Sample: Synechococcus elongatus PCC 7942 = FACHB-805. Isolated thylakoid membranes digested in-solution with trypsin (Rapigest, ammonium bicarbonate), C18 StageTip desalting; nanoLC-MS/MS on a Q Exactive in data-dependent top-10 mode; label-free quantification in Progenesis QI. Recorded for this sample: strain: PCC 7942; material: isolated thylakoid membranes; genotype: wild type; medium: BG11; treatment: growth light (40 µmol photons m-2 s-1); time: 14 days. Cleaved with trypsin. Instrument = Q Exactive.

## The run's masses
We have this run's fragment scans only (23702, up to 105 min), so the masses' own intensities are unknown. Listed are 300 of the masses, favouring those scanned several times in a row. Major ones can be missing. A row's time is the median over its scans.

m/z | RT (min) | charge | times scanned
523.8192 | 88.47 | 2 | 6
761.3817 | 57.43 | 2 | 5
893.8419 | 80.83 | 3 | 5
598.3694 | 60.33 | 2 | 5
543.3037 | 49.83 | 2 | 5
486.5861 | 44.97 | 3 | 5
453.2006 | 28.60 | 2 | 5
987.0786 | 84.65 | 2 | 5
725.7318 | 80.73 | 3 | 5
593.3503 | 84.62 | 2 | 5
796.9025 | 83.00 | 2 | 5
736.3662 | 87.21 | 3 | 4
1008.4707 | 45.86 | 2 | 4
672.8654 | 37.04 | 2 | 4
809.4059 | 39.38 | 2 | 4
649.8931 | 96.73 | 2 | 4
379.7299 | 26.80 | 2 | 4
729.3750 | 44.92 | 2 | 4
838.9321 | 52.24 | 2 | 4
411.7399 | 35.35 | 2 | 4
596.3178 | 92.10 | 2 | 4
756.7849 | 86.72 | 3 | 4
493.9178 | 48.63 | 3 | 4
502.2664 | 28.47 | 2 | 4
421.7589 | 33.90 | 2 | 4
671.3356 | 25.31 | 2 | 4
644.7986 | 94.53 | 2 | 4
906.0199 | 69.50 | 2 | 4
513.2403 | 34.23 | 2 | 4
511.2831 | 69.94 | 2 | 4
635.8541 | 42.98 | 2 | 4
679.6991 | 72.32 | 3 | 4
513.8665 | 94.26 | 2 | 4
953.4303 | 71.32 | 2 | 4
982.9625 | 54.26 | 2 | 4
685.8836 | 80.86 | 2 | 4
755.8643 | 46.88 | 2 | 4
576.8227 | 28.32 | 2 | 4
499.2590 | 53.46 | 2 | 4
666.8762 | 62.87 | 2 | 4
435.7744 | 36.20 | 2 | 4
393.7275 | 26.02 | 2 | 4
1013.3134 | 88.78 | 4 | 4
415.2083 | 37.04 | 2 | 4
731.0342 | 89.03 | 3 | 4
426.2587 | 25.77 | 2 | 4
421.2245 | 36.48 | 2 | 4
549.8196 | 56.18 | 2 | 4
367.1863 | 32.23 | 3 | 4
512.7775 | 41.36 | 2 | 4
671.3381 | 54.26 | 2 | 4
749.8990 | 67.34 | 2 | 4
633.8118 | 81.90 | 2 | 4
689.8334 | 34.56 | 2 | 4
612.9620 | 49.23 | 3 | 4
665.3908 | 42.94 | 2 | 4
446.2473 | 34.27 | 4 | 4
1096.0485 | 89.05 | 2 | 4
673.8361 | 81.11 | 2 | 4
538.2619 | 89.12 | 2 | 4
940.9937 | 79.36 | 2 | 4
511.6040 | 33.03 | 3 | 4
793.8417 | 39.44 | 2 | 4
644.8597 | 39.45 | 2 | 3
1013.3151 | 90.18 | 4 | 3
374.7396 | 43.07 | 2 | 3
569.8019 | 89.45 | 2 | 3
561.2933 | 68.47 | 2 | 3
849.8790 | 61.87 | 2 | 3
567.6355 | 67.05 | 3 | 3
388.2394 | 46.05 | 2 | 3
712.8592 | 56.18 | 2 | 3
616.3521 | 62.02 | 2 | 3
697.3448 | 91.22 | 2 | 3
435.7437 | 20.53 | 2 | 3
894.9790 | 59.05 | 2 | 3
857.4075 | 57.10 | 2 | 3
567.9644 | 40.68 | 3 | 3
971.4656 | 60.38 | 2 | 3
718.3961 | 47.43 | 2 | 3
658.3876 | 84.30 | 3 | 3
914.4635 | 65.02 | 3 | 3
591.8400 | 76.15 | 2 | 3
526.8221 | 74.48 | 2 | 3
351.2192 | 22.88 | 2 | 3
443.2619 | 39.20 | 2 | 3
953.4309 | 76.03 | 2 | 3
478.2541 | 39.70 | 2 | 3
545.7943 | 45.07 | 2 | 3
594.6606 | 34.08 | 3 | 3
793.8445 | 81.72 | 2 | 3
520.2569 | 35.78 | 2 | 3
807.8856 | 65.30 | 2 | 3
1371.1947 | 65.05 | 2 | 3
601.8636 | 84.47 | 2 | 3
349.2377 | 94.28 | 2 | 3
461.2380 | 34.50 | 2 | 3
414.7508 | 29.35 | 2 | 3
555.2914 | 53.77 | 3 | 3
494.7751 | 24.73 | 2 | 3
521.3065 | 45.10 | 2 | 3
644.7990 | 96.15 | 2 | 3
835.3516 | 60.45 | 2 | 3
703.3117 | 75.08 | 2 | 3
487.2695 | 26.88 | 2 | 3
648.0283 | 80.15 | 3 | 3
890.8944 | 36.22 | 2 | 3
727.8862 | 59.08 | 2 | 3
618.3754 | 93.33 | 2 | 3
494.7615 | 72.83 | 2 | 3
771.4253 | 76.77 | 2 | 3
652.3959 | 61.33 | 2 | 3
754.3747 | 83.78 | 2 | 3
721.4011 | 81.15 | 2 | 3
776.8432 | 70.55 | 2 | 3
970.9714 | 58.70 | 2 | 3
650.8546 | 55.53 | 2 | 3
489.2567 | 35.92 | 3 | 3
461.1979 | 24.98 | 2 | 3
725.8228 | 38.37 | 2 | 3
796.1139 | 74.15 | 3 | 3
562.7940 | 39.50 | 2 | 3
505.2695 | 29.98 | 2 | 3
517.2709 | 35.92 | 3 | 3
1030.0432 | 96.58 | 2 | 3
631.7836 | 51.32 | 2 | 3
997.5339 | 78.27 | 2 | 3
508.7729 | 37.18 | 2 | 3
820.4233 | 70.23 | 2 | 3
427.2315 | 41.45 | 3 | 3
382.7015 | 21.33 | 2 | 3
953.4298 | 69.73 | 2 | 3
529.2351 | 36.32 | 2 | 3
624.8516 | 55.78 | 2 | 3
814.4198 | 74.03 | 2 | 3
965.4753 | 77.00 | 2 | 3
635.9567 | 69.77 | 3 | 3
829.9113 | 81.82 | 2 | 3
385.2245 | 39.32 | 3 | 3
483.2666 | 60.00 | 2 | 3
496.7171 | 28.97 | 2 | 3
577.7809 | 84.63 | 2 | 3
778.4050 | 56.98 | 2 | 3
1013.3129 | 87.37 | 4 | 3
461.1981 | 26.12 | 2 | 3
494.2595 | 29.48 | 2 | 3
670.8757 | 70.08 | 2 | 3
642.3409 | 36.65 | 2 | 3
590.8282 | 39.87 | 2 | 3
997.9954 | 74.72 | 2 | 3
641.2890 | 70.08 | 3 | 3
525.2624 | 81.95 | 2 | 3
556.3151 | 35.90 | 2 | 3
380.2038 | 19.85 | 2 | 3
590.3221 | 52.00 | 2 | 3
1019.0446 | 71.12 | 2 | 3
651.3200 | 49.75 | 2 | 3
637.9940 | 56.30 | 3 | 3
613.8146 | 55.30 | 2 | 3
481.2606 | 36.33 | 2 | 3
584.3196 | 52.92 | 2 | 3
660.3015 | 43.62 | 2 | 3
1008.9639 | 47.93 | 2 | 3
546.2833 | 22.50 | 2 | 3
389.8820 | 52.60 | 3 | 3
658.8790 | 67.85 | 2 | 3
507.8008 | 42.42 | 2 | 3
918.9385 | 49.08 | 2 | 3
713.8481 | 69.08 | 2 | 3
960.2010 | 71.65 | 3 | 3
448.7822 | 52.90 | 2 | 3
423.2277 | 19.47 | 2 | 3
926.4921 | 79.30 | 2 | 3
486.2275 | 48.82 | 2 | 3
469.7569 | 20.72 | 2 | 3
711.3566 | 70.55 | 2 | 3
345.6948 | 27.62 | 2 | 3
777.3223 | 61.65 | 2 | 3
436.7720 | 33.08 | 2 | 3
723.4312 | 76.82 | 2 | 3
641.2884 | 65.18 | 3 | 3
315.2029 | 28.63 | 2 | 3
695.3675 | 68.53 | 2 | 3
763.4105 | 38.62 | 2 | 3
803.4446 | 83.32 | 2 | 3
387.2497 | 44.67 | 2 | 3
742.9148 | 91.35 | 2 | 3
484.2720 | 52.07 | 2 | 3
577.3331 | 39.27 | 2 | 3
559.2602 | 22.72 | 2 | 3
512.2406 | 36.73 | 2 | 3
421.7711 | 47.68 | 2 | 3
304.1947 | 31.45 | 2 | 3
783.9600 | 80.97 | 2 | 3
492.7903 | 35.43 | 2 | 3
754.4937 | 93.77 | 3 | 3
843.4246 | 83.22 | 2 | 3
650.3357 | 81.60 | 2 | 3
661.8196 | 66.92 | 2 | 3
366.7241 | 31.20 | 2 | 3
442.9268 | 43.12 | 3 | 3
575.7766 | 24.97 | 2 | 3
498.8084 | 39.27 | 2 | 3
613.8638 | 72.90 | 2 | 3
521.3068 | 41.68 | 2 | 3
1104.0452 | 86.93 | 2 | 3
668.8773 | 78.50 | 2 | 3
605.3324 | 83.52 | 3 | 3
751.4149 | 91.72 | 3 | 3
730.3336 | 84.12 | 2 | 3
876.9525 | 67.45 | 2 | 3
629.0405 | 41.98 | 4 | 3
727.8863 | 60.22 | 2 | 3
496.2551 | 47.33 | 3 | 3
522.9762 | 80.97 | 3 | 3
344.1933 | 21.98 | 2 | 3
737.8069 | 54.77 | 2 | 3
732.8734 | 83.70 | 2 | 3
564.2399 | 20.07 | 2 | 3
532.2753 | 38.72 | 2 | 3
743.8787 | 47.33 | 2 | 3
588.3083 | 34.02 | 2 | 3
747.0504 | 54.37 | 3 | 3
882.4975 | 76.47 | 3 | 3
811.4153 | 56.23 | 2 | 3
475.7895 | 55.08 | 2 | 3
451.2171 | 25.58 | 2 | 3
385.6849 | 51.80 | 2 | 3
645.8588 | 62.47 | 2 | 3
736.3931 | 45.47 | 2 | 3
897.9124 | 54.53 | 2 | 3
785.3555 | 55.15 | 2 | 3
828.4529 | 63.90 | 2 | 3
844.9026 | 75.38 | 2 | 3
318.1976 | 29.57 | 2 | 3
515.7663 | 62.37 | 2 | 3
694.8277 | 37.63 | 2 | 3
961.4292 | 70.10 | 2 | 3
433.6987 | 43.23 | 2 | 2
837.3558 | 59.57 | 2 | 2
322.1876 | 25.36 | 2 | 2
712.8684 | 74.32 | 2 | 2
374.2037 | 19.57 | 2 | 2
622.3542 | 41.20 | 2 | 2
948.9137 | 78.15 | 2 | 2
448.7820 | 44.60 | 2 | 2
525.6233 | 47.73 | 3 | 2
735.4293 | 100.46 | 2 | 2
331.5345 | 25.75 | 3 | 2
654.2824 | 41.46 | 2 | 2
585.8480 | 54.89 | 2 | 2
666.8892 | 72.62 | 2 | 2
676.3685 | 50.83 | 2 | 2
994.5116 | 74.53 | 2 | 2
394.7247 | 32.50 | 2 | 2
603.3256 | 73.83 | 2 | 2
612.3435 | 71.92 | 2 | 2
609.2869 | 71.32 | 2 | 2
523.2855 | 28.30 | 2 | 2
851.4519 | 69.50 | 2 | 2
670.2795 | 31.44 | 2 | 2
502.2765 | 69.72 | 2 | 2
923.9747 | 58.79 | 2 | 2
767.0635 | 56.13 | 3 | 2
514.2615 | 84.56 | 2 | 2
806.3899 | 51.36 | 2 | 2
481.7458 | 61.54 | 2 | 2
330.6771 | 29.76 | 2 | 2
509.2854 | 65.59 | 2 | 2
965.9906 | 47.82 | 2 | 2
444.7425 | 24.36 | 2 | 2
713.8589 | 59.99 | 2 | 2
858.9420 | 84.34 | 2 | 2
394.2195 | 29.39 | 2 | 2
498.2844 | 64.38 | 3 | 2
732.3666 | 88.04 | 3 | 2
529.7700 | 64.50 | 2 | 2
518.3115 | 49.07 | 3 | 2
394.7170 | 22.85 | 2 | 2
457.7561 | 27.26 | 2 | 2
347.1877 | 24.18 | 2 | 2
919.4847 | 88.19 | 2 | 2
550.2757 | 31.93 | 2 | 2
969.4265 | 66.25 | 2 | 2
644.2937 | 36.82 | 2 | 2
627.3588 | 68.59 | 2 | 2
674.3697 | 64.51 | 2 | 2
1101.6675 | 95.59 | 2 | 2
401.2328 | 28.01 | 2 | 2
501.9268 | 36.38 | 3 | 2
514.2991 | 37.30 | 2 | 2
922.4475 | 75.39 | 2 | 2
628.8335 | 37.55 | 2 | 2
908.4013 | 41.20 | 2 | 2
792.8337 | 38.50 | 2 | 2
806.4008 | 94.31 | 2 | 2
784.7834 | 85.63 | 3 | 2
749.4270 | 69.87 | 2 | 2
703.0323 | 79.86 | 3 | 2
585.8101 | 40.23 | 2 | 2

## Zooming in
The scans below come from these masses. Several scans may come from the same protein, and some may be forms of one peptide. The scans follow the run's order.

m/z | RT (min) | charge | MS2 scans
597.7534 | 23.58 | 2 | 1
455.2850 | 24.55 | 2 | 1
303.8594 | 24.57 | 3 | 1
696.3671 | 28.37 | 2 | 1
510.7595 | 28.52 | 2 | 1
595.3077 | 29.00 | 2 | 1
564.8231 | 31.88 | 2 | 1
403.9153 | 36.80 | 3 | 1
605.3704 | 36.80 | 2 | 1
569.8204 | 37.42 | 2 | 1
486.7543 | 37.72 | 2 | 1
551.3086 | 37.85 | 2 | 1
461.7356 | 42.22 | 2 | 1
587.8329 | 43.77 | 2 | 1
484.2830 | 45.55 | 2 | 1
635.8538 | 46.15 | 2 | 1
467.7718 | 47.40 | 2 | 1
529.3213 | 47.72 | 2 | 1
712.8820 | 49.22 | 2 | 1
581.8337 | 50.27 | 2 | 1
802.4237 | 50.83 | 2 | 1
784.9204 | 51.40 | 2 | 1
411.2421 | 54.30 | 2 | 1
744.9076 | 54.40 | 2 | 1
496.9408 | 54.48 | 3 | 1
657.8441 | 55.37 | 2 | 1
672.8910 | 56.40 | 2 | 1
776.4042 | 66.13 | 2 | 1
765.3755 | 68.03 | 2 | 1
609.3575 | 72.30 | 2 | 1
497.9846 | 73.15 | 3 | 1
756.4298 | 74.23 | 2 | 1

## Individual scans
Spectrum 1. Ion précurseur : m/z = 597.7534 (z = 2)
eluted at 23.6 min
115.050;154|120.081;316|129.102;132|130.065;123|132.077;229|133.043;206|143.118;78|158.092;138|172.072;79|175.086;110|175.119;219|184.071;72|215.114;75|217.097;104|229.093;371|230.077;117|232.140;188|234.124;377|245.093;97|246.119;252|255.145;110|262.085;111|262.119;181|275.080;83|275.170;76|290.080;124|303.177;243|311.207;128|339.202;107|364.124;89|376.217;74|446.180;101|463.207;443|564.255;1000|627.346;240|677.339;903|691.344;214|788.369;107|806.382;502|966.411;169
Fragment ions: 175.119 y1 +R, 232.140 y2 +G, 303.177 y3 +A, 463.207 y4 +C(cam), 564.255 y5 +T, 677.339 y6 +L, 806.382 y7 +E, 966.411 y8 +C(cam), 115.050 b2 +GG, 229.093 b3 +N, 158.092 y1-NH3, 215.114 y2-NH3, 446.180 y4-NH3, 788.369 y7-H2O, 172.072 int GN, 262.085 int TC(cam), 275.080 int NC(cam), 290.080 int C(cam)E, 133.043 imm. C(cam)
Sequences that fit:
1. GGNC(cam)ELTC(cam)AGR (prob. 0.99)
Source protein: proton-translocating NAD(P)(+) transhydrogenase (Synpcc7942_1612, Q31MS7)

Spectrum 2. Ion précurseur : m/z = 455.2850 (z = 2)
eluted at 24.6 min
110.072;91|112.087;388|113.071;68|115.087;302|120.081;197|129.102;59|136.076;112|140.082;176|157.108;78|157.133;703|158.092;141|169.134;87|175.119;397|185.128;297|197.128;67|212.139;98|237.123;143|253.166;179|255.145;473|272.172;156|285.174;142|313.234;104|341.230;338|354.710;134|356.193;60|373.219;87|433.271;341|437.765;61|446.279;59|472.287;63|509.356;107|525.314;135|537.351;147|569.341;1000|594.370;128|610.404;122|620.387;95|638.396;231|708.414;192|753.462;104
Fragment ions: 175.119 y1 +R, 272.172 y2 +P, 373.219 y3 +T, 472.287 y4 +V, 569.341 y5 +P, 285.174 y5²⁺, 185.128 b2 +AL, 341.230 b3 +R, 537.351 b5 +PV, 638.396 b6 +T, 157.108 y1-H2O, 158.092 y1-NH3, 255.145 y2-NH3, 356.193 y3-NH3, 708.414 y6-NH3, 354.710 y6-NH3²⁺, 620.387 b6-H2O, 157.133 a2, 313.234 a3, 509.356 a5, 610.404 a6, 446.279 precursor-H2O²⁺, 169.134 int PV-CO, 197.128 int PV, 112.087 imm. R-NH3
Sequences that fit:
1. ALRPVTPR (prob. 0.99)
Source protein: DUF389 domain-containing protein (Synpcc7942_1275, Q31NR4)

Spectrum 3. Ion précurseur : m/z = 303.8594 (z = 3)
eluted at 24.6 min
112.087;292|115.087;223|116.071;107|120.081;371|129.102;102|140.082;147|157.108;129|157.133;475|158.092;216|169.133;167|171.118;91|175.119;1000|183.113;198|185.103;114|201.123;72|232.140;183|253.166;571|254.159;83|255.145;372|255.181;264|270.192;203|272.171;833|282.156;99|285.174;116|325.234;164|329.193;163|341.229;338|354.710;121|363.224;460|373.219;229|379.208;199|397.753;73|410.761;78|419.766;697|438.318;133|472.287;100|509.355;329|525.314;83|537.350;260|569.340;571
Same neutral mass as scan 2, in a different charge state and at about the same time. Recurring here: that scan's b3, b5, y1, y2, y3, y4, y5 and y5²⁺.
Fragment ions: 175.119 y1 +R, 272.171 y2 +P, 373.219 y3 +T, 472.287 y4 +V, 569.340 y5 +P, 285.174 y5²⁺, 363.224 y6²⁺ +R, 419.766 y7²⁺ +L, 341.229 b3 +ALR, 171.118 b3²⁺, 537.350 b5 +PV, 157.108 y1-H2O, 158.092 y1-NH3, 254.159 y2-H2O, 255.145 y2-NH3, 354.710 y6-NH3²⁺, 410.761 y7-H2O²⁺, 157.133 a2, 509.355 a5, 183.113 int VT-H2O, 201.123 int VT, 270.192 int LR, 112.087 imm. R-NH3
Sequences that fit:
1. ALRPVTPR (prob. 0.99)
Source protein: DUF389 domain-containing protein (Synpcc7942_1275, Q31NR4)

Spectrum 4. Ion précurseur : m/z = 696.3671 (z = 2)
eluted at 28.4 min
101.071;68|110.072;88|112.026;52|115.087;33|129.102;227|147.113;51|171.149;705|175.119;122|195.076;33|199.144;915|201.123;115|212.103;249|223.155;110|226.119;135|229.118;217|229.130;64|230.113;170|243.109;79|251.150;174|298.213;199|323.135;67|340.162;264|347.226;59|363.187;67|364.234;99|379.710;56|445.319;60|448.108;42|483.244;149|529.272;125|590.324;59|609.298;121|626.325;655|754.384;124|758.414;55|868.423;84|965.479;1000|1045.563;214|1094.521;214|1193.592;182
Fragment ions: 175.119 y1 +R, 529.272 y4 +PQE, 626.325 y5 +P, 754.384 y6 +Q, 868.423 y7 +N, 965.479 y8 +P, 483.244 y8²⁺, 1094.521 y9 +E, 1193.592 y10 +V, 199.144 b2 +VV, 298.213 b3 +V, 609.298 y5-NH3, 171.149 a2, 201.123 int VE-CO, 212.103 int PN, 226.119 int QP, 229.118 int VE, 243.109 int NQ, 340.162 int PNQ, 101.071 imm. Q
Sequences that fit:
1. VVVEPNQPPQER (prob. 0.99)
Source protein: POTRA domain-containing protein (O85784)

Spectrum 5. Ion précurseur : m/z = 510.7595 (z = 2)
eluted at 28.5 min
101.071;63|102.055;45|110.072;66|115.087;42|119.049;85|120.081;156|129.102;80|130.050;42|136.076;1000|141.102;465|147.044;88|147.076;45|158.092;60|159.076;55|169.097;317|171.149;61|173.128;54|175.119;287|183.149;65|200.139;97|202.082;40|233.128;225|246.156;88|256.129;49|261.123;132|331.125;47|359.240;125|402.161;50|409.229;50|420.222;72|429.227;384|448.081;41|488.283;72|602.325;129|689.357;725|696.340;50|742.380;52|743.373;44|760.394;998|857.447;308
Fragment ions: 175.119 y1 +R, 246.156 y2 +A, 359.240 y3 +L, 488.283 y4 +E, 602.325 y5 +N, 689.357 y6 +S, 760.394 y7 +A, 857.447 y8 +P, 429.227 y8²⁺, 261.123 b2 +YP, 158.092 y1-NH3, 742.380 y7-H2O, 743.373 y7-NH3, 420.222 y8-H2O²⁺, 233.128 a2, 141.102 int PA-CO, 159.076 int AS, 169.097 int PA, 202.082 int SN, 256.129 int PAS, 331.125 int SNE, 402.161 int ASNE, 102.055 imm. E, 136.076 imm. Y
Sequences that fit:
1. YPASNELAR (prob. 0.99)
Source protein: Probable soluble lytic transglycosylase (Synpcc7942_2131, Q31LA8)

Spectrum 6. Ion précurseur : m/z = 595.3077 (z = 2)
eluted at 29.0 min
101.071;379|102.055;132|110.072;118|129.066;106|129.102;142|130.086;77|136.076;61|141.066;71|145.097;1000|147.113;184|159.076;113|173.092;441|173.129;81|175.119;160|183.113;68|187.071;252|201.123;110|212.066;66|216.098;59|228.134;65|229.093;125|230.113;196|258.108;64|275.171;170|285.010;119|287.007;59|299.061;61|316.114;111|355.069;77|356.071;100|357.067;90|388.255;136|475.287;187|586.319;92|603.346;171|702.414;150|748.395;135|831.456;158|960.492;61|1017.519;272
Fragment ions: 147.113 y1 +K, 275.171 y3 +GA, 388.255 y4 +L, 475.287 y5 +S, 603.346 y6 +Q, 702.414 y7 +V, 831.456 y8 +E, 960.492 y9 +E, 1017.519 y10 +G, 173.092 b2 +TA, 230.113 b3 +G, 129.102 y1-H2O, 130.086 y1-NH3, 201.123 y2-NH3, 586.319 y6-NH3, 145.097 a2, 129.066 int AG, 159.076 int GE-CO, 187.071 int GE, 216.098 int QS, 228.134 int VQ, 258.108 int AGE, 316.114 int GEE, 101.071 imm. Q, 102.055 imm. E
Sequences that fit:
1. TAGEEVQSLGAK (prob. 0.99)
Source protein: proton-translocating NAD(P)(+) transhydrogenase (Synpcc7942_1612, Q31MS7)

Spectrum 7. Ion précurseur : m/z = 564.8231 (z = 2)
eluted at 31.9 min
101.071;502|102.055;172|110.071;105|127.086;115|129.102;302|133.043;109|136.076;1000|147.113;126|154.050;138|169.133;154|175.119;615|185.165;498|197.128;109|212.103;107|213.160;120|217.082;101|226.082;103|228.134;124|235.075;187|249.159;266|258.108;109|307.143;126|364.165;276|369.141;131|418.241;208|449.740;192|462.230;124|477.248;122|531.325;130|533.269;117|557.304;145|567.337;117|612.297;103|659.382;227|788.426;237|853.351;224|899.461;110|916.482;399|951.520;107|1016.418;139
Fragment ions: 175.119 y1 +R, 418.241 y4 +TAA, 531.325 y5 +L, 659.382 y6 +Q, 788.426 y7 +E, 916.482 y8 +Q, 213.160 b2 +LV, 899.461 y8-NH3, 449.740 y8-H2O²⁺, 185.165 a2, 101.071 imm. Q, 102.055 imm. E
Sequences that fit:
1. LVQEQLTAAR (prob. 0.99)
Source protein: CheY (cheY, Q79PF9)

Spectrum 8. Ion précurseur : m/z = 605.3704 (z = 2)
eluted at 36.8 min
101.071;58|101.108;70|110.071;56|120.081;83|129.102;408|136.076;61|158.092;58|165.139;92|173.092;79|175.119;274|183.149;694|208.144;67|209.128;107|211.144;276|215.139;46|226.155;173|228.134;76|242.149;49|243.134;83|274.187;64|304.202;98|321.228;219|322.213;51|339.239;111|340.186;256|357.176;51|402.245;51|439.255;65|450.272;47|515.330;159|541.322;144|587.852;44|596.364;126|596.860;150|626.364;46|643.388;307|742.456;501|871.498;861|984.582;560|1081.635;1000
Fragment ions: 175.119 y1 +R, 274.187 y2 +V, 402.245 y3 +Q, 515.330 y4 +L, 643.388 y5 +Q, 742.456 y6 +V, 871.498 y7 +E, 984.582 y8 +I, 1081.635 y9 +P, 541.322 y9²⁺, 226.155 b2 +KP, 339.239 b3 +I, 158.092 y1-NH3, 626.364 y5-NH3, 208.144 b2-H2O, 209.128 b2-NH3, 321.228 b3-H2O, 322.213 b3-NH3, 450.272 b4-H2O, 101.108 a1, 596.364 precursor-H2O²⁺, 596.860 precursor-NH3²⁺, 183.149 int PI-CO, 211.144 int PI, 215.139 int IE-CO, 228.134 int VQ, 242.149 int QL, 243.134 int IE, 340.186 int PIE, 357.176 int EVQ, 439.255 int PIEV, 101.071 imm. Q
Sequences that fit:
1. KPIEVQLQVR (prob. 0.99)
Source protein: DUF389 domain-containing protein (Synpcc7942_1275, Q31NR4)

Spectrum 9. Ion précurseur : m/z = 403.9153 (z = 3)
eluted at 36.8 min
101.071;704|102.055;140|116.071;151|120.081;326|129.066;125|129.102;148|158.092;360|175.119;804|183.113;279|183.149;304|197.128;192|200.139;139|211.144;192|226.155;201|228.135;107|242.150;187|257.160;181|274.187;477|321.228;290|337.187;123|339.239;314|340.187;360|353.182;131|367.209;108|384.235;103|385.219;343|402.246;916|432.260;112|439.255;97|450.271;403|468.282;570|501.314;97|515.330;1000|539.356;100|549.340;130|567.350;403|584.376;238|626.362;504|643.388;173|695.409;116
Same neutral mass as scan 8, in a different charge state and at about the same time. Recurring here: scan 8's b2, b3, y1, y2, y3, y4 and y5.
Fragment ions: 175.119 y1 +R, 274.187 y2 +V, 402.246 y3 +Q, 515.330 y4 +L, 643.388 y5 +Q, 226.155 b2 +KP, 339.239 b3 +I, 468.282 b4 +E, 567.350 b5 +V, 695.409 b6 +Q, 158.092 y1-NH3, 257.160 y2-NH3, 384.235 y3-H2O, 385.219 y3-NH3, 626.362 y5-NH3, 321.228 b3-H2O, 450.271 b4-H2O, 549.340 b5-H2O, 539.356 a5, 183.149 int PI-CO, 200.139 int VQ-CO, 211.144 int PI, 228.135 int VQ, 242.150 int QL, 340.187 int PIE, 439.255 int PIEV, 101.071 imm. Q, 102.055 imm. E
Sequences that fit:
1. KPIEVQLQVR (prob. 0.99)
Source protein: DUF389 domain-containing protein (Synpcc7942_1275, Q31NR4)

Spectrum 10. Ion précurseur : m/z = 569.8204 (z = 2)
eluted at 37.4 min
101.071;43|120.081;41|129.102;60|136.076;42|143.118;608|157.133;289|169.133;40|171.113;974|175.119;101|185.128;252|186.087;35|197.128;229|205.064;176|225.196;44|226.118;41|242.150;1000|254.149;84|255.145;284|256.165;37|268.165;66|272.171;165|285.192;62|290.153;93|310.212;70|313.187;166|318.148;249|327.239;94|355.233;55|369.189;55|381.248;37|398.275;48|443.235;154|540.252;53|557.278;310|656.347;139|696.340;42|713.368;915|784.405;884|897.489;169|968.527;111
Fragment ions: 175.119 y1 +R, 272.171 y2 +P, 443.235 y4 +GN, 557.278 y5 +N, 656.347 y6 +V, 713.368 y7 +G, 784.405 y8 +A, 897.489 y9 +L, 968.527 y10 +A, 171.113 b2 +GL, 242.150 b3 +A, 355.233 b4 +L, 255.145 y2-NH3, 369.189 y3-NH3, 540.252 y5-NH3, 696.340 y7-NH3, 143.118 a2, 327.239 a4, 157.133 int LA-CO, 185.128 int LA, 256.165 int ALA, 313.187 int ALAG
Sequences that fit:
1. GLALAGVNGNPR (prob. 0.99)
Source protein: DUF389 domain-containing protein (Synpcc7942_1275, Q31NR4)

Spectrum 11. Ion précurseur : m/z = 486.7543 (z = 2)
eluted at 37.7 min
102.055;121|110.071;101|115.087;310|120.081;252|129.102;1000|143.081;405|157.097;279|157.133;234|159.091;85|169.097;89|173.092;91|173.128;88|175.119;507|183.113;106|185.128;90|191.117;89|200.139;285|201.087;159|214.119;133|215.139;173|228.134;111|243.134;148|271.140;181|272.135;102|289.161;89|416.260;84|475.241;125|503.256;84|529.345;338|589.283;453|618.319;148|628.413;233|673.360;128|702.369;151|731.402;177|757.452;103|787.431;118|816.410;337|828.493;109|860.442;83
Fragment ions: 175.119 y1 +R, 289.161 y2 +N, 475.241 y3 +W, 589.283 y4 +N, 702.369 y5 +I, 816.410 y6 +N, 157.097 b2 +GV, 271.140 b3 +N, 272.135 y2-NH3, 129.102 a2, 200.139 int NI-CO, 214.119 int VN, 228.134 int NI, 159.091 imm. W
Sequences that fit:
1. GVNINWNR (prob. 0.99)
Source protein: DUF389 domain-containing protein (Synpcc7942_1275, Q31NR4)

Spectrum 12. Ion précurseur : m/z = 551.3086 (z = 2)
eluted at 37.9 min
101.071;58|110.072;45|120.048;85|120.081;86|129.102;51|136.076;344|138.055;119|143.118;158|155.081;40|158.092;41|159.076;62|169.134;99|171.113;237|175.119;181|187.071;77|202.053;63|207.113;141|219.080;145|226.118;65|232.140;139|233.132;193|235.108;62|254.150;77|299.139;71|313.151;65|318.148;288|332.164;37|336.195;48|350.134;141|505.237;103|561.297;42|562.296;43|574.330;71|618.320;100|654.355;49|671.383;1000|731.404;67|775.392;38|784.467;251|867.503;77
Fragment ions: 175.119 y1 +R, 574.330 y5, 671.383 y6 +P, 336.195 y6²⁺, 784.467 y7 +L, 171.113 b2 +VA, 318.148 b3 +M(ox), 158.092 y1-NH3, 654.355 y6-NH3, 867.503 y8-CH4SO, 254.150 b3-CH4SO, 143.118 a2, 219.080 int AM(ox), 313.151 int PSQ, 332.164 int AM(ox)L, 101.071 imm. Q
Sequences that fit:
1. VAM(ox)LPSQLAR (prob. 0.99)
Source protein: proton-translocating NAD(P)(+) transhydrogenase (Synpcc7942_1612, Q31MS7)

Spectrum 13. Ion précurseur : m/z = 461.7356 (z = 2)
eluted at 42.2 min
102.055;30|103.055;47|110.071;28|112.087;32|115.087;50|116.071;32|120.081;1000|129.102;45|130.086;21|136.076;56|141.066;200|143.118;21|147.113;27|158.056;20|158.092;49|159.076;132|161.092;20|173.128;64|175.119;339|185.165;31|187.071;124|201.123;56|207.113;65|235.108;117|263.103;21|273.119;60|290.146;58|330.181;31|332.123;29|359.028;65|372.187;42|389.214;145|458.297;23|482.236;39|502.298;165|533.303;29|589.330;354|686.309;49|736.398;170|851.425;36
Fragment ions: 175.119 y1 +R, 290.146 y2 +D, 389.214 y3 +V, 502.298 y4 +L, 589.330 y5 +S, 736.398 y6 +F, 851.425 y7 +D, 187.071 b2 +AD, 158.092 y1-NH3, 273.119 y2-NH3, 372.187 y3-NH3, 159.076 a2, 173.128 int SL-CO, 201.123 int SL, 207.113 int FS-CO, 235.108 int FS, 263.103 int DF, 112.087 imm. R-NH3, 120.081 imm. F
Sequences that fit:
1. ADFSLVDR (prob. 0.99)
Source protein: Uncharacterized protein (Synpcc7942_0230, Q31RQ7)

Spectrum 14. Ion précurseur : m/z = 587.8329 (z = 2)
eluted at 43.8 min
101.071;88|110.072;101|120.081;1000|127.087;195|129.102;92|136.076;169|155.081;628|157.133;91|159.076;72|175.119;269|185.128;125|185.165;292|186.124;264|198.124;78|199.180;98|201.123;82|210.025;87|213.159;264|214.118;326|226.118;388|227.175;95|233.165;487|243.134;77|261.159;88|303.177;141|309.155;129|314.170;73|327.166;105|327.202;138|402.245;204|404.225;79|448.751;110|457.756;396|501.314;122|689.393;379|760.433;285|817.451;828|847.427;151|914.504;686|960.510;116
Fragment ions: 175.119 y1 +R, 303.177 y3 +GA, 402.245 y4 +V, 501.314 y5 +V, 689.393 y7 +TS, 760.433 y8 +A, 817.451 y9 +G, 914.504 y10 +P, 457.756 y10²⁺, 261.159 b2 +FL, 448.751 y10-H2O²⁺, 233.165 a2, 127.087 int PG-CO, 155.081 int PG, 226.118 int PGA, 327.166 int PGAT, 327.202 int VVGA, 120.081 imm. F
Sequences that fit:
1. FLPGATSVVGAR (prob. 0.99)
Source protein: Probable soluble lytic transglycosylase (Synpcc7942_2131, Q31LA8)

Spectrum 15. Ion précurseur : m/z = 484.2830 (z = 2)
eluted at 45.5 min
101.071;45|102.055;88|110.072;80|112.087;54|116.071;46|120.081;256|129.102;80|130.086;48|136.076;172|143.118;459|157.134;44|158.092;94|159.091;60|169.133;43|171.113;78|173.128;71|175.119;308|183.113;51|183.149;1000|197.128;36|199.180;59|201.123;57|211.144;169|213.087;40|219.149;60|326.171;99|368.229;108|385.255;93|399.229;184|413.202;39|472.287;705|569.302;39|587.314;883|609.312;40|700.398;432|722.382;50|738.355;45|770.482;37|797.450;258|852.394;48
Fragment ions: 175.119 y1 +R, 385.255 y3 +PL, 472.287 y4 +S, 587.314 y5 +D, 700.398 y6 +I, 797.450 y7 +P, 399.229 y7²⁺, 171.113 b2 +GL, 158.092 y1-NH3, 368.229 y3-NH3, 569.302 y5-H2O, 143.118 a2, 183.149 int LP-CO, 211.144 int LP, 326.171 int PID, 413.202 int PIDS, 112.087 imm. R-NH3
Sequences that fit:
1. GLPIDSPLR (prob. 0.99)
Source protein: Probable soluble lytic transglycosylase (Synpcc7942_2131, Q31LA8)

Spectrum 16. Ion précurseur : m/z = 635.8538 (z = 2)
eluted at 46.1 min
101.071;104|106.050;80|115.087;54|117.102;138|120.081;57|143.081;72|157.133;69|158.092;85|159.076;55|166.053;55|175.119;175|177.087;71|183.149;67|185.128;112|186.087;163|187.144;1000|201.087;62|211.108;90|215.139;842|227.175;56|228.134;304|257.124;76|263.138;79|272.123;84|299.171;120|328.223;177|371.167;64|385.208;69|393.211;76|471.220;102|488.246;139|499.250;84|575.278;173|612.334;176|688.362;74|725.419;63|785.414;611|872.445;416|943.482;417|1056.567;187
Fragment ions: 175.119 y1 +R, 488.246 y4 +PSE, 575.278 y5 +S, 688.362 y6 +L, 785.414 y7 +P, 393.211 y7²⁺, 872.445 y8 +S, 943.482 y9 +A, 1056.567 y10 +L, 215.139 b2 +TL, 328.223 b3 +L, 158.092 y1-NH3, 471.220 y4-NH3, 187.144 a2, 157.133 int LA-CO, 159.076 int AS, 185.128 int LA, 227.175 int LL, 272.123 int SPS, 385.208 int SPLS
Sequences that fit:
1. TLLASPLSPSER (prob. 0.99)
Source protein: DUF389 domain-containing protein (Synpcc7942_1275, Q31NR4)

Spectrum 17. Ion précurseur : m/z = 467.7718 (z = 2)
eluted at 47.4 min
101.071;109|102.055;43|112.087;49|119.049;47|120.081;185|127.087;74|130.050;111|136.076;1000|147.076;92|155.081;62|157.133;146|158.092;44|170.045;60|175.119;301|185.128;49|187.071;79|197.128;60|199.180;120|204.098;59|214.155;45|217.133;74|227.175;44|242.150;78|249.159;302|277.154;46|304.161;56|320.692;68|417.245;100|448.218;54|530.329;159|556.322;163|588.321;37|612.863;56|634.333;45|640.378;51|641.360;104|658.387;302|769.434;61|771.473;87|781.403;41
Fragment ions: 175.119 y1 +R, 304.161 y2 +E, 417.245 y3 +L, 530.329 y4 +L, 658.387 y5 +Q, 771.473 y6 +L, 277.154 b2 +YL, 158.092 y1-NH3, 640.378 y5-H2O, 641.360 y5-NH3, 320.692 y5-H2O²⁺, 249.159 a2, 199.180 int LL-CO, 214.155 int LQ-CO, 227.175 int LL, 242.150 int LQ, 101.071 imm. Q, 102.055 imm. E, 112.087 imm. R-NH3, 136.076 imm. Y
Sequences that fit:
1. YLQLLER (prob. 0.99)
Source protein: Probable soluble lytic transglycosylase (Synpcc7942_2131, Q31LA8)

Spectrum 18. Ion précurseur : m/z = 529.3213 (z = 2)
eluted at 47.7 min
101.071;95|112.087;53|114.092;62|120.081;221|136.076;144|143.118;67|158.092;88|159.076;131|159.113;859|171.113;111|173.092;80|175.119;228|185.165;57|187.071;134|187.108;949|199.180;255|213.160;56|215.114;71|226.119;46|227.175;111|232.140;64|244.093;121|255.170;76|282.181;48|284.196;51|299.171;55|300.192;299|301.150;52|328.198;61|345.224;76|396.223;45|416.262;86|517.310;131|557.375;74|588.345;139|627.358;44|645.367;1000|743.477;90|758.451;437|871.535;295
Fragment ions: 175.119 y1 +R, 232.140 y2 +G, 345.224 y3 +L, 416.262 y4 +A, 517.310 y5 +T, 588.345 y6 +A, 645.367 y7 +G, 758.451 y8 +L, 871.535 y9 +L, 187.108 b2 +SV, 300.192 b3 +L, 158.092 y1-NH3, 215.114 y2-NH3, 328.198 y3-NH3, 627.358 y7-H2O, 282.181 b3-H2O, 159.113 a2, 143.118 int LG-CO, 171.113 int LG, 173.092 int AT, 185.165 int VL-CO, 199.180 int LL-CO, 213.160 int VL, 227.175 int LL, 284.196 int LLG, 301.150 int GATA, 112.087 imm. R-NH3
Sequences that fit:
1. SVLLGATALGR (prob. 0.99)
Source protein: proton-translocating NAD(P)(+) transhydrogenase (Synpcc7942_1612, Q31MS7)

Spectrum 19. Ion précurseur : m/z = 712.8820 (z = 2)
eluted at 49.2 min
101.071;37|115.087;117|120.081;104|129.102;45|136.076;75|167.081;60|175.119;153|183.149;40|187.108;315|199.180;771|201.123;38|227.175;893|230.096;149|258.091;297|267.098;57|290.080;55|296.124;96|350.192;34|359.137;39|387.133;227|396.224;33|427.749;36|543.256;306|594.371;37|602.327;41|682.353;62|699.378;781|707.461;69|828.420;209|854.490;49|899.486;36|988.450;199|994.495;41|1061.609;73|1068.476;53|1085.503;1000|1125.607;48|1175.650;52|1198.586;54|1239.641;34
Fragment ions: 175.119 y1 +R, 602.327 y5, 699.378 y6 +P, 350.192 y6²⁺, 828.420 y7 +E, 988.450 y8 +C(cam), 1085.503 y9 +P, 543.256 y9²⁺, 1198.586 y10 +I, 227.175 b2 +IL, 682.353 y6-NH3, 1068.476 y9-NH3, 199.180 a2, 230.096 int PC(cam)-CO, 258.091 int PC(cam), 290.080 int C(cam)E, 387.133 int PC(cam)E, 396.224 int PGLQ, 101.071 imm. Q
Sequences that fit:
1. ILIPC(cam)EPGLQER (prob. 0.99)
Source protein: proton-translocating NAD(P)(+) transhydrogenase (Synpcc7942_1612, Q31MS7)

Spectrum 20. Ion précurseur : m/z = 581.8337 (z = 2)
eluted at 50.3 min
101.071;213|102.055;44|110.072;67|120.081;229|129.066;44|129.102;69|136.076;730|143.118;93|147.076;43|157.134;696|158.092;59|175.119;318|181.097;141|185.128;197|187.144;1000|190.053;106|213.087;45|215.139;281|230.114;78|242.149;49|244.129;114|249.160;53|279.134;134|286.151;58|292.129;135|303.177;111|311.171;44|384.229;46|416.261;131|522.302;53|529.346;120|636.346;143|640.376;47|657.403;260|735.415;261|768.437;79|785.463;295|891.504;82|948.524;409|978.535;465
Fragment ions: 175.119 y1 +R, 303.177 y2 +Q, 416.261 y3 +L, 529.346 y4 +L, 657.403 y5 +Q, 785.463 y6 +Q, 948.524 y7 +Y, 215.139 b2 +TL, 158.092 y1-NH3, 286.151 y2-NH3, 640.376 y5-NH3, 768.437 y6-NH3, 187.144 a2, 242.149 int QL, 292.129 int YQ, 101.071 imm. Q, 136.076 imm. Y
Sequences that fit:
1. TLYQQLLQR (prob. 0.99)
Source protein: Probable soluble lytic transglycosylase (Synpcc7942_2131, Q31LA8)

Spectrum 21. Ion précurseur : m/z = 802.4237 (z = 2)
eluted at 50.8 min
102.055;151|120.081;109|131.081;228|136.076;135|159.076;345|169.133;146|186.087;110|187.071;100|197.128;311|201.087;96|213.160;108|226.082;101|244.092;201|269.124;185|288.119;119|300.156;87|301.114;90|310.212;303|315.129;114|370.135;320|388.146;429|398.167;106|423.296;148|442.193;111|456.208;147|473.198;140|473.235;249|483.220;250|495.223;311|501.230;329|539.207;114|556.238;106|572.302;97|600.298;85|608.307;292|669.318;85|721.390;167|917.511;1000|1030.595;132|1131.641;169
Fragment ions: 495.223 y4, 608.307 y5 +L, 721.390 y6 +I, 917.511 y8 +PV, 1030.595 y9 +I, 1131.641 y10 +T, 159.076 b2 +SA, 288.119 b3 +E, 473.198 b5 +NA, 556.238 b6-H2O, 669.318 b7-H2O, 131.081 a2, 310.212 int IPV, 315.129 int AEN, 423.296 int IPVI, 102.055 imm. E
Sequences that fit:
1. SAENATIPVILC(cam)STK (prob. 0.99)
Source protein: CheY (cheY, Q79PF9)

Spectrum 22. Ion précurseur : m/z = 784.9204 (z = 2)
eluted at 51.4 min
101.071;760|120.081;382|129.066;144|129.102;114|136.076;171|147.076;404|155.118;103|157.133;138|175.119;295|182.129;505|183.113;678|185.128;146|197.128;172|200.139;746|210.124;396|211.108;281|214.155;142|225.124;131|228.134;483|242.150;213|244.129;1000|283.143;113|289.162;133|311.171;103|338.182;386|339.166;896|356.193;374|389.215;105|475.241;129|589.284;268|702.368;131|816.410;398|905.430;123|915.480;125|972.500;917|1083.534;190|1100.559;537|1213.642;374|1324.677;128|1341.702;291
Against scan 11, this peptide measures about 596.33 Da heavier. Shared peaks include scan 11's y1, y2, y3, y4, y5 and y6.
Fragment ions: 175.119 y1 +R, 289.162 y2 +N, 475.241 y3 +W, 589.284 y4 +N, 702.368 y5 +I, 816.410 y6 +N, 915.480 y7 +V, 972.500 y8 +G, 1100.559 y9 +Q, 1213.642 y10 +L, 1341.702 y11 +Q, 228.134 b2 +QV, 356.193 b3 +Q, 1083.534 y9-NH3, 1324.677 y11-NH3, 210.124 b2-H2O, 211.108 b2-NH3, 338.182 b3-H2O, 339.166 b3-NH3, 101.071 a1, 200.139 a2, 214.155 int QL-CO, 242.150 int QL
Sequences that fit:
1. QVQLQGVNINWNR (prob. 0.99)
Source protein: DUF389 domain-containing protein (Synpcc7942_1275, Q31NR4)

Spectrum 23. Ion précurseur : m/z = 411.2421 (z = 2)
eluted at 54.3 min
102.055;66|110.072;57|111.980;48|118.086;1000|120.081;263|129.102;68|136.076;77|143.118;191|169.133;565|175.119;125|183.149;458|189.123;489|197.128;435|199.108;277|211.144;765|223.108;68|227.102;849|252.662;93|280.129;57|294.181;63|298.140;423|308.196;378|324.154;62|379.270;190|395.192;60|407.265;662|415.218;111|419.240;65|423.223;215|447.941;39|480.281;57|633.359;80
Fragment ions: 118.086 y1 +V, 189.123 y2 +A, 415.218 y4 +PE, 211.144 b2 +PL, 308.196 b3 +P, 407.265 b4 +V, 633.359 b6 +PE, 183.149 a2, 379.270 a4, 169.133 int PV-CO, 197.128 int PV, 199.108 int PE-CO, 227.102 int PE, 280.129 int PEA-H2O, 294.181 int PVP, 298.140 int PEA, 423.223 int PVPE, 102.055 imm. E
Sequences that fit:
1. PLPVPEAV (prob. 0.98)
Source protein: proton-translocating NAD(P)(+) transhydrogenase (Synpcc7942_1612, Q31MS7)

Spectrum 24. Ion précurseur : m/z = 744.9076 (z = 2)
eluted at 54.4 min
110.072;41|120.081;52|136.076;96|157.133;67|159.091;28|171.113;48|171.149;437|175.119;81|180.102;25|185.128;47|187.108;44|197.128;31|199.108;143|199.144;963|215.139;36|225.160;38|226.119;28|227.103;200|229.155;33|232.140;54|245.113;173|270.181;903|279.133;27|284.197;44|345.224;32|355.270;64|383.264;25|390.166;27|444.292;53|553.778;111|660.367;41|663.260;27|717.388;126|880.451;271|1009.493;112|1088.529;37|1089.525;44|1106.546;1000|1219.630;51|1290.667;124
Fragment ions: 175.119 y1 +R, 232.140 y2 +G, 345.224 y3 +L, 444.292 y4 +V, 660.367 y6 +SE, 717.388 y7 +G, 880.451 y8 +Y, 1009.493 y9 +E, 1106.546 y10 +P, 553.778 y10²⁺, 1219.630 y11 +L, 1290.667 y12 +A, 199.144 b2 +VV, 270.181 b3 +A, 383.264 b4 +L, 1088.529 y10-H2O, 1089.525 y10-NH3, 171.149 a2, 355.270 a4, 157.133 int AL-CO, 171.113 int VA, 185.128 int AL, 199.108 int PE-CO, 227.103 int PE, 284.197 int VAL, 390.166 int PEY, 663.260 int PEYGSE, 136.076 imm. Y
Sequences that fit:
1. VVALPEYGSEVLGR (prob. 0.99)
Source protein: DUF389 domain-containing protein (Synpcc7942_1275, Q31NR4)

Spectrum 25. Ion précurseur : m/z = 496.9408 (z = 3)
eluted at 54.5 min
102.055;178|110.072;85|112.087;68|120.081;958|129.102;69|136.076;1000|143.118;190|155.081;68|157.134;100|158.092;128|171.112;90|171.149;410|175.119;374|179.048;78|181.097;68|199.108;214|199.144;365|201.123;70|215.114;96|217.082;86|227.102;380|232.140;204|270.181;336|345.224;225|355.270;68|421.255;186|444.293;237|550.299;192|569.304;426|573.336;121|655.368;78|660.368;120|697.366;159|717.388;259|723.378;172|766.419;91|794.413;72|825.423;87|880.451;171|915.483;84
The same neutral mass as scan 24, at another charge and at about the same time. Shared peaks include scan 24's b3, y1, y2, y3, y4, y6, y7 and y8.
Fragment ions: 175.119 y1 +R, 232.140 y2 +G, 345.224 y3 +L, 444.293 y4 +V, 573.336 y5 +E, 660.368 y6 +S, 717.388 y7 +G, 880.451 y8 +Y, 199.144 b2 +VV, 270.181 b3 +A, 158.092 y1-NH3, 215.114 y2-NH3, 171.149 a2, 143.118 int VA-CO, 171.112 int VA, 199.108 int PE-CO, 217.082 int SE, 227.102 int PE, 102.055 imm. E, 112.087 imm. R-NH3, 136.076 imm. Y
Sequences that fit:
1. VVALPEYGSEVLGR (prob. 0.99)
Source protein: DUF389 domain-containing protein (Synpcc7942_1275, Q31NR4)

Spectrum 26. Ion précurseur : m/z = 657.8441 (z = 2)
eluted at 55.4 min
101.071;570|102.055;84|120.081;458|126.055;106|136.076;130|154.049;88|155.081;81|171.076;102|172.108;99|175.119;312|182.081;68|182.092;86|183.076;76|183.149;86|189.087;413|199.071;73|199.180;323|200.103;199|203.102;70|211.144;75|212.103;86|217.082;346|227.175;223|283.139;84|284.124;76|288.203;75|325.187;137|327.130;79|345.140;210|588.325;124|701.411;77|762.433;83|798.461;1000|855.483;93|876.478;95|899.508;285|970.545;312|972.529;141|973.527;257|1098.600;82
Fragment ions: 175.119 y1 +R, 288.203 y2 +L, 588.325 y4 +NW, 701.411 y5 +L, 798.461 y6 +P, 899.508 y7 +T, 970.545 y8 +A, 1098.600 y9 +Q, 217.082 b2 +SE, 345.140 b3 +Q, 199.071 b2-H2O, 327.130 b3-H2O, 189.087 a2, 172.108 int QA-CO, 183.149 int PL-CO, 200.103 int QA, 211.144 int PL, 325.187 int PLN, 101.071 imm. Q, 102.055 imm. E
Sequences that fit:
1. SEQATPLNWLR (prob. 0.99)
Source protein: proton-translocating NAD(P)(+) transhydrogenase (Synpcc7942_1612, Q31MS7)

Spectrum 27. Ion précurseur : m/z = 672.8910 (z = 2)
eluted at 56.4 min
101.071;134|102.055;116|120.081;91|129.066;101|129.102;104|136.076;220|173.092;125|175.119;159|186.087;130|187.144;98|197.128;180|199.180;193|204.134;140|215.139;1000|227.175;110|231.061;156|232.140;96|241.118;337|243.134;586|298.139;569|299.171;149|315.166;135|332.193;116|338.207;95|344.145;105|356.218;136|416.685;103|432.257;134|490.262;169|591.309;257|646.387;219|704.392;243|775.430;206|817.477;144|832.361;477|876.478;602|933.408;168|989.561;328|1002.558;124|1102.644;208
Fragment ions: 175.119 y1 +R, 232.140 y2 +G, 432.257 y4 +TV, 646.387 y6 +TI, 775.430 y7 +E, 876.478 y8 +T, 989.561 y9 +L, 1102.644 y10 +L, 243.134 b2 +EI, 356.218 b3 +L, 338.207 b3-H2O, 102.055 a1, 215.139 a2, 199.180 int IL-CO, 227.175 int IL
Sequences that fit:
1. EILLTETITVGR (prob. 0.99)
Source protein: DUF389 domain-containing protein (Synpcc7942_1275, Q31NR4)
Probable co-eluting peptide: DDLGQLLTSAQGK [z=2] - 204.134 y2, 231.061 b2, 332.193 y3, 344.145 b3, 490.262 y5, 591.309 y6, 704.392 y7, 817.477 y8, 1002.558 y10

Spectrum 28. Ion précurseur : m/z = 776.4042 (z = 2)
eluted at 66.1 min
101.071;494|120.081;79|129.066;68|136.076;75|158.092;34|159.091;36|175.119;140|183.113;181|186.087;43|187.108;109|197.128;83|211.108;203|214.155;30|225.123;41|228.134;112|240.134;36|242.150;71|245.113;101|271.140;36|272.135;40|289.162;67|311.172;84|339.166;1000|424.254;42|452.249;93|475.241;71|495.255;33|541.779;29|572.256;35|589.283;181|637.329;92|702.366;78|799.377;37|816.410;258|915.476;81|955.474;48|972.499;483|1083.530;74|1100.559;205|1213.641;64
Relative to scan 22, this peptide measures about 17.03 Da lighter. The peaks in common include that scan's y3, y4, y5, y6, y7, y8, y9 and y10. Shifted by that mass: scan 22's b2 to 211.108, b3 to 339.166.
Fragment ions: 175.119 y1 +R, 289.162 y2 +N, 475.241 y3 +W, 589.283 y4 +N, 702.366 y5 +I, 816.410 y6 +N, 915.476 y7 +V, 972.499 y8 +G, 1100.559 y9 +Q, 1213.641 y10 +L, 211.108 b2 +(pyro)-QV, 339.166 b3 +Q, 452.249 b4 +L, 637.329 b6 +QG, 158.092 y1-NH3, 272.135 y2-NH3, 572.256 y4-NH3, 799.377 y6-NH3, 955.474 y8-NH3, 1083.530 y9-NH3, 183.113 a2, 311.172 a3, 424.254 a4, 186.087 int QG, 214.155 int QL-CO, 228.134 int VQ, 242.150 int QL, 271.140 int GVN, 101.071 imm. Q, 159.091 imm. W
Sequences that fit:
1. (pyro)-QVQLQGVNINWNR (prob. 0.99)
Source protein: DUF389 domain-containing protein (Synpcc7942_1275, Q31NR4)

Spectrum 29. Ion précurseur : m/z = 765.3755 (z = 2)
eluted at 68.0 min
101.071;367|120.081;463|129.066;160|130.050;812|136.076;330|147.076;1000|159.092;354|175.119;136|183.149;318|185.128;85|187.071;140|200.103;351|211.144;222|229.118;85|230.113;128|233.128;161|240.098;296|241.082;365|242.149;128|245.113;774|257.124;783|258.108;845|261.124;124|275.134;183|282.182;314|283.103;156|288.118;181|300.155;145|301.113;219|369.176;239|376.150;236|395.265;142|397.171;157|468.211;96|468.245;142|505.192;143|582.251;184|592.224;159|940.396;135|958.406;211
Fragment ions: nothing assigned
Sequences that fit: unassigned

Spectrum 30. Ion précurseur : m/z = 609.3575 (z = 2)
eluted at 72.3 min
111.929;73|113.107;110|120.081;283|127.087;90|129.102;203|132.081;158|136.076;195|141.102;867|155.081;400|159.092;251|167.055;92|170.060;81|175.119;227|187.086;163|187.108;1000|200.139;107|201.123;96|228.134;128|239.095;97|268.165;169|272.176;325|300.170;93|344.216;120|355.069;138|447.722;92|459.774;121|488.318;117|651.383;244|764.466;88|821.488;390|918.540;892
Fragment ions: 175.119 y1 +R, 488.318 y4 +SLL, 651.383 y5 +Y, 764.466 y6 +L, 821.488 y7 +G, 918.540 y8 +P, 459.774 y8²⁺, 300.170 b2 +LW, 272.176 a2, 268.165 int PGL, 136.076 imm. Y, 159.092 imm. W
Sequences that fit:
1. LWPGLYSLLR (prob. 0.95)
Source protein: POTRA domain-containing protein (O85784)

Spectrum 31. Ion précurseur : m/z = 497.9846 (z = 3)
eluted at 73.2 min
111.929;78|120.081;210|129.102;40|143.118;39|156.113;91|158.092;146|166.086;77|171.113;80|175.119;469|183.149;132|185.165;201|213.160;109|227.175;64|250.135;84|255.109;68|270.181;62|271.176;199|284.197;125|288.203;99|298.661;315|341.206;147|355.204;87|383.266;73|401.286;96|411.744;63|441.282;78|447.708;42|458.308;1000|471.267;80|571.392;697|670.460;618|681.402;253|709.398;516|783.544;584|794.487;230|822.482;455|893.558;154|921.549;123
Fragment ions: 175.119 y1 +R, 288.203 y2 +I, 401.286 y3 +L, 458.308 y4 +G, 571.392 y5 +L, 670.460 y6 +V, 783.544 y7 +L, 250.135 b4²⁺, 298.661 b5²⁺ +P, 709.398 b6 +L, 355.204 b6²⁺, 822.482 b7 +L, 411.744 b7²⁺, 921.549 b8 +V, 158.092 y1-NH3, 271.176 y2-NH3, 441.282 y4-NH3, 255.109 b2-NH3, 681.402 a6, 794.487 a7, 893.558 a8, 143.118 int LG-CO, 171.113 int LG, 185.165 int LV-CO, 213.160 int LV, 227.175 int LL, 270.181 int VLG, 284.197 int LGL, 383.266 int LVLG
Sequences that fit:
1. DRLNPLLVLGLIR (prob. 0.99)
Source protein: Probable soluble lytic transglycosylase (Synpcc7942_2131, Q31LA8)

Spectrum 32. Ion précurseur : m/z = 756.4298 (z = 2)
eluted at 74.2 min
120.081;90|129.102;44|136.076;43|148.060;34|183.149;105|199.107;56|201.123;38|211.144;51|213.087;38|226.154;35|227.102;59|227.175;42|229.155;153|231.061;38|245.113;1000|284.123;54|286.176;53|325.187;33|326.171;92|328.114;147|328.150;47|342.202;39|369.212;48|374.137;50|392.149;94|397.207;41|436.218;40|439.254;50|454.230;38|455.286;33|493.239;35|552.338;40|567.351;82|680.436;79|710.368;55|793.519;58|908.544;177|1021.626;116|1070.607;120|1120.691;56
Fragment ions: 148.060 y1 +E, 245.113 y2 +P, 392.149 y3 +M(ox), 226.154 b2 +KP, 567.351 b5 +DLI, 680.436 b6 +L, 793.519 b7 +L, 908.544 b8 +D, 1021.626 b9 +I, 1120.691 b10 +V, 227.102 y2-H2O, 328.150 y3-CH4SO, 374.137 y3-H2O, 552.338 b10-NH3²⁺, 213.087 int PD, 227.175 int LI, 326.171 int PDL, 342.202 int DLI, 439.254 int PDLI, 455.286 int DLIL
Sequences that fit:
1. KPDLILLDIVM(ox)PE (prob. 0.90)
Source protein: CheY (cheY, Q79PF9)

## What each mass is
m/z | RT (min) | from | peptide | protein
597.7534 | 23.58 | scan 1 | GGNC(cam)ELTC(cam)AGR | proton-translocating NAD(P)(+) transhydrogenase (Q31MS7)
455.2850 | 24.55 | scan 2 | ALRPVTPR | DUF389 domain-containing protein (Q31NR4)
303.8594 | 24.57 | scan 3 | ALRPVTPR | DUF389 domain-containing protein (Q31NR4)
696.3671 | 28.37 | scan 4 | VVVEPNQPPQER | POTRA domain-containing protein (O85784)
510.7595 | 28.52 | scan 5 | YPASNELAR | Probable soluble lytic transglycosylase (Q31LA8)
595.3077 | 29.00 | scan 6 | TAGEEVQSLGAK | proton-translocating NAD(P)(+) transhydrogenase (Q31MS7)
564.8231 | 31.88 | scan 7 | LVQEQLTAAR | cheY
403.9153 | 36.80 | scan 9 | KPIEVQLQVR | DUF389 domain-containing protein (Q31NR4)
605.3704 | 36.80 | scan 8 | KPIEVQLQVR | DUF389 domain-containing protein (Q31NR4)
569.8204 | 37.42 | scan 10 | GLALAGVNGNPR | DUF389 domain-containing protein (Q31NR4)
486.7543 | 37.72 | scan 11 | GVNINWNR | DUF389 domain-containing protein (Q31NR4)
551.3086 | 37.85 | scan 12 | VAM(ox)LPSQLAR | proton-translocating NAD(P)(+) transhydrogenase (Q31MS7)
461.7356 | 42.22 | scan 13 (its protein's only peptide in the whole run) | ADFSLVDR | Uncharacterized protein (Q31RQ7) (rests on one peptide)
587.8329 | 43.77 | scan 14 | FLPGATSVVGAR | Probable soluble lytic transglycosylase (Q31LA8)
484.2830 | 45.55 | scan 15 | GLPIDSPLR | Probable soluble lytic transglycosylase (Q31LA8)
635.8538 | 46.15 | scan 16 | TLLASPLSPSER | DUF389 domain-containing protein (Q31NR4)
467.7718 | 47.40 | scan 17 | YLQLLER | Probable soluble lytic transglycosylase (Q31LA8)
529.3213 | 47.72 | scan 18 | SVLLGATALGR | proton-translocating NAD(P)(+) transhydrogenase (Q31MS7)
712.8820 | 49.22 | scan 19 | ILIPC(cam)EPGLQER | proton-translocating NAD(P)(+) transhydrogenase (Q31MS7)
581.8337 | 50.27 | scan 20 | TLYQQLLQR | Probable soluble lytic transglycosylase (Q31LA8)
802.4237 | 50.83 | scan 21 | SAENATIPVILC(cam)STK | cheY
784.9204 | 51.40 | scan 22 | QVQLQGVNINWNR | DUF389 domain-containing protein (Q31NR4)
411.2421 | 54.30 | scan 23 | PLPVPEAV | proton-translocating NAD(P)(+) transhydrogenase (Q31MS7)
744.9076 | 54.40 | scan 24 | VVALPEYGSEVLGR | DUF389 domain-containing protein (Q31NR4)
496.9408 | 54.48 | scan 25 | VVALPEYGSEVLGR | DUF389 domain-containing protein (Q31NR4)
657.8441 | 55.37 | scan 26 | SEQATPLNWLR | proton-translocating NAD(P)(+) transhydrogenase (Q31MS7)
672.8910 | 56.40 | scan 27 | EILLTETITVGR | DUF389 domain-containing protein (Q31NR4)
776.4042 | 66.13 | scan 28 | (pyro)-QVQLQGVNINWNR | DUF389 domain-containing protein (Q31NR4)
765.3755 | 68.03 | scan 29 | unassigned | -
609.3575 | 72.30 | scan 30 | LWPGLYSLLR | POTRA domain-containing protein (O85784)
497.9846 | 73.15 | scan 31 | DRLNPLLVLGLIR | Probable soluble lytic transglycosylase (Q31LA8)
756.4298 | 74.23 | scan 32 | KPDLILLDIVM(ox)PE | cheY

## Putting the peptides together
- Scans 1, 6, 12, 18, 19, 23 and 26: 7 peptides of proton-translocating NAD(P)(+) transhydrogenase (Synpcc7942_1612, Q31MS7). These scans cover residues 27-38, 40-49, 104-114, 171-181, 229-240, 319-329 and 401-408 of its 408 residues.
- Scans 2, 3, 8, 9, 10, 11, 16, 22, 24, 25, 27 and 28: 8 peptides of DUF389 domain-containing protein (Synpcc7942_1275, Q31NR4). These scans cover residues 4-15, 74-85, 111-124 and 252-294 of its 387 residues.
- Scans 4 and 30: 2 peptides of POTRA domain-containing protein (O85784). These scans cover residues 137-148 and 188-197 of its 283 residues.
- Scans 5, 14, 15, 17, 20 and 31: 6 peptides of Probable soluble lytic transglycosylase (Synpcc7942_2131, Q31LA8). These scans cover residues 171-179, 272-280, 305-311, 511-519, 544-556 and 561-572 of its 690 residues.
- Scans 7, 21 and 32: 3 peptides of CheY (cheY, Q79PF9). These scans cover residues 45-57, 70-84 and 114-123 of its 125 residues.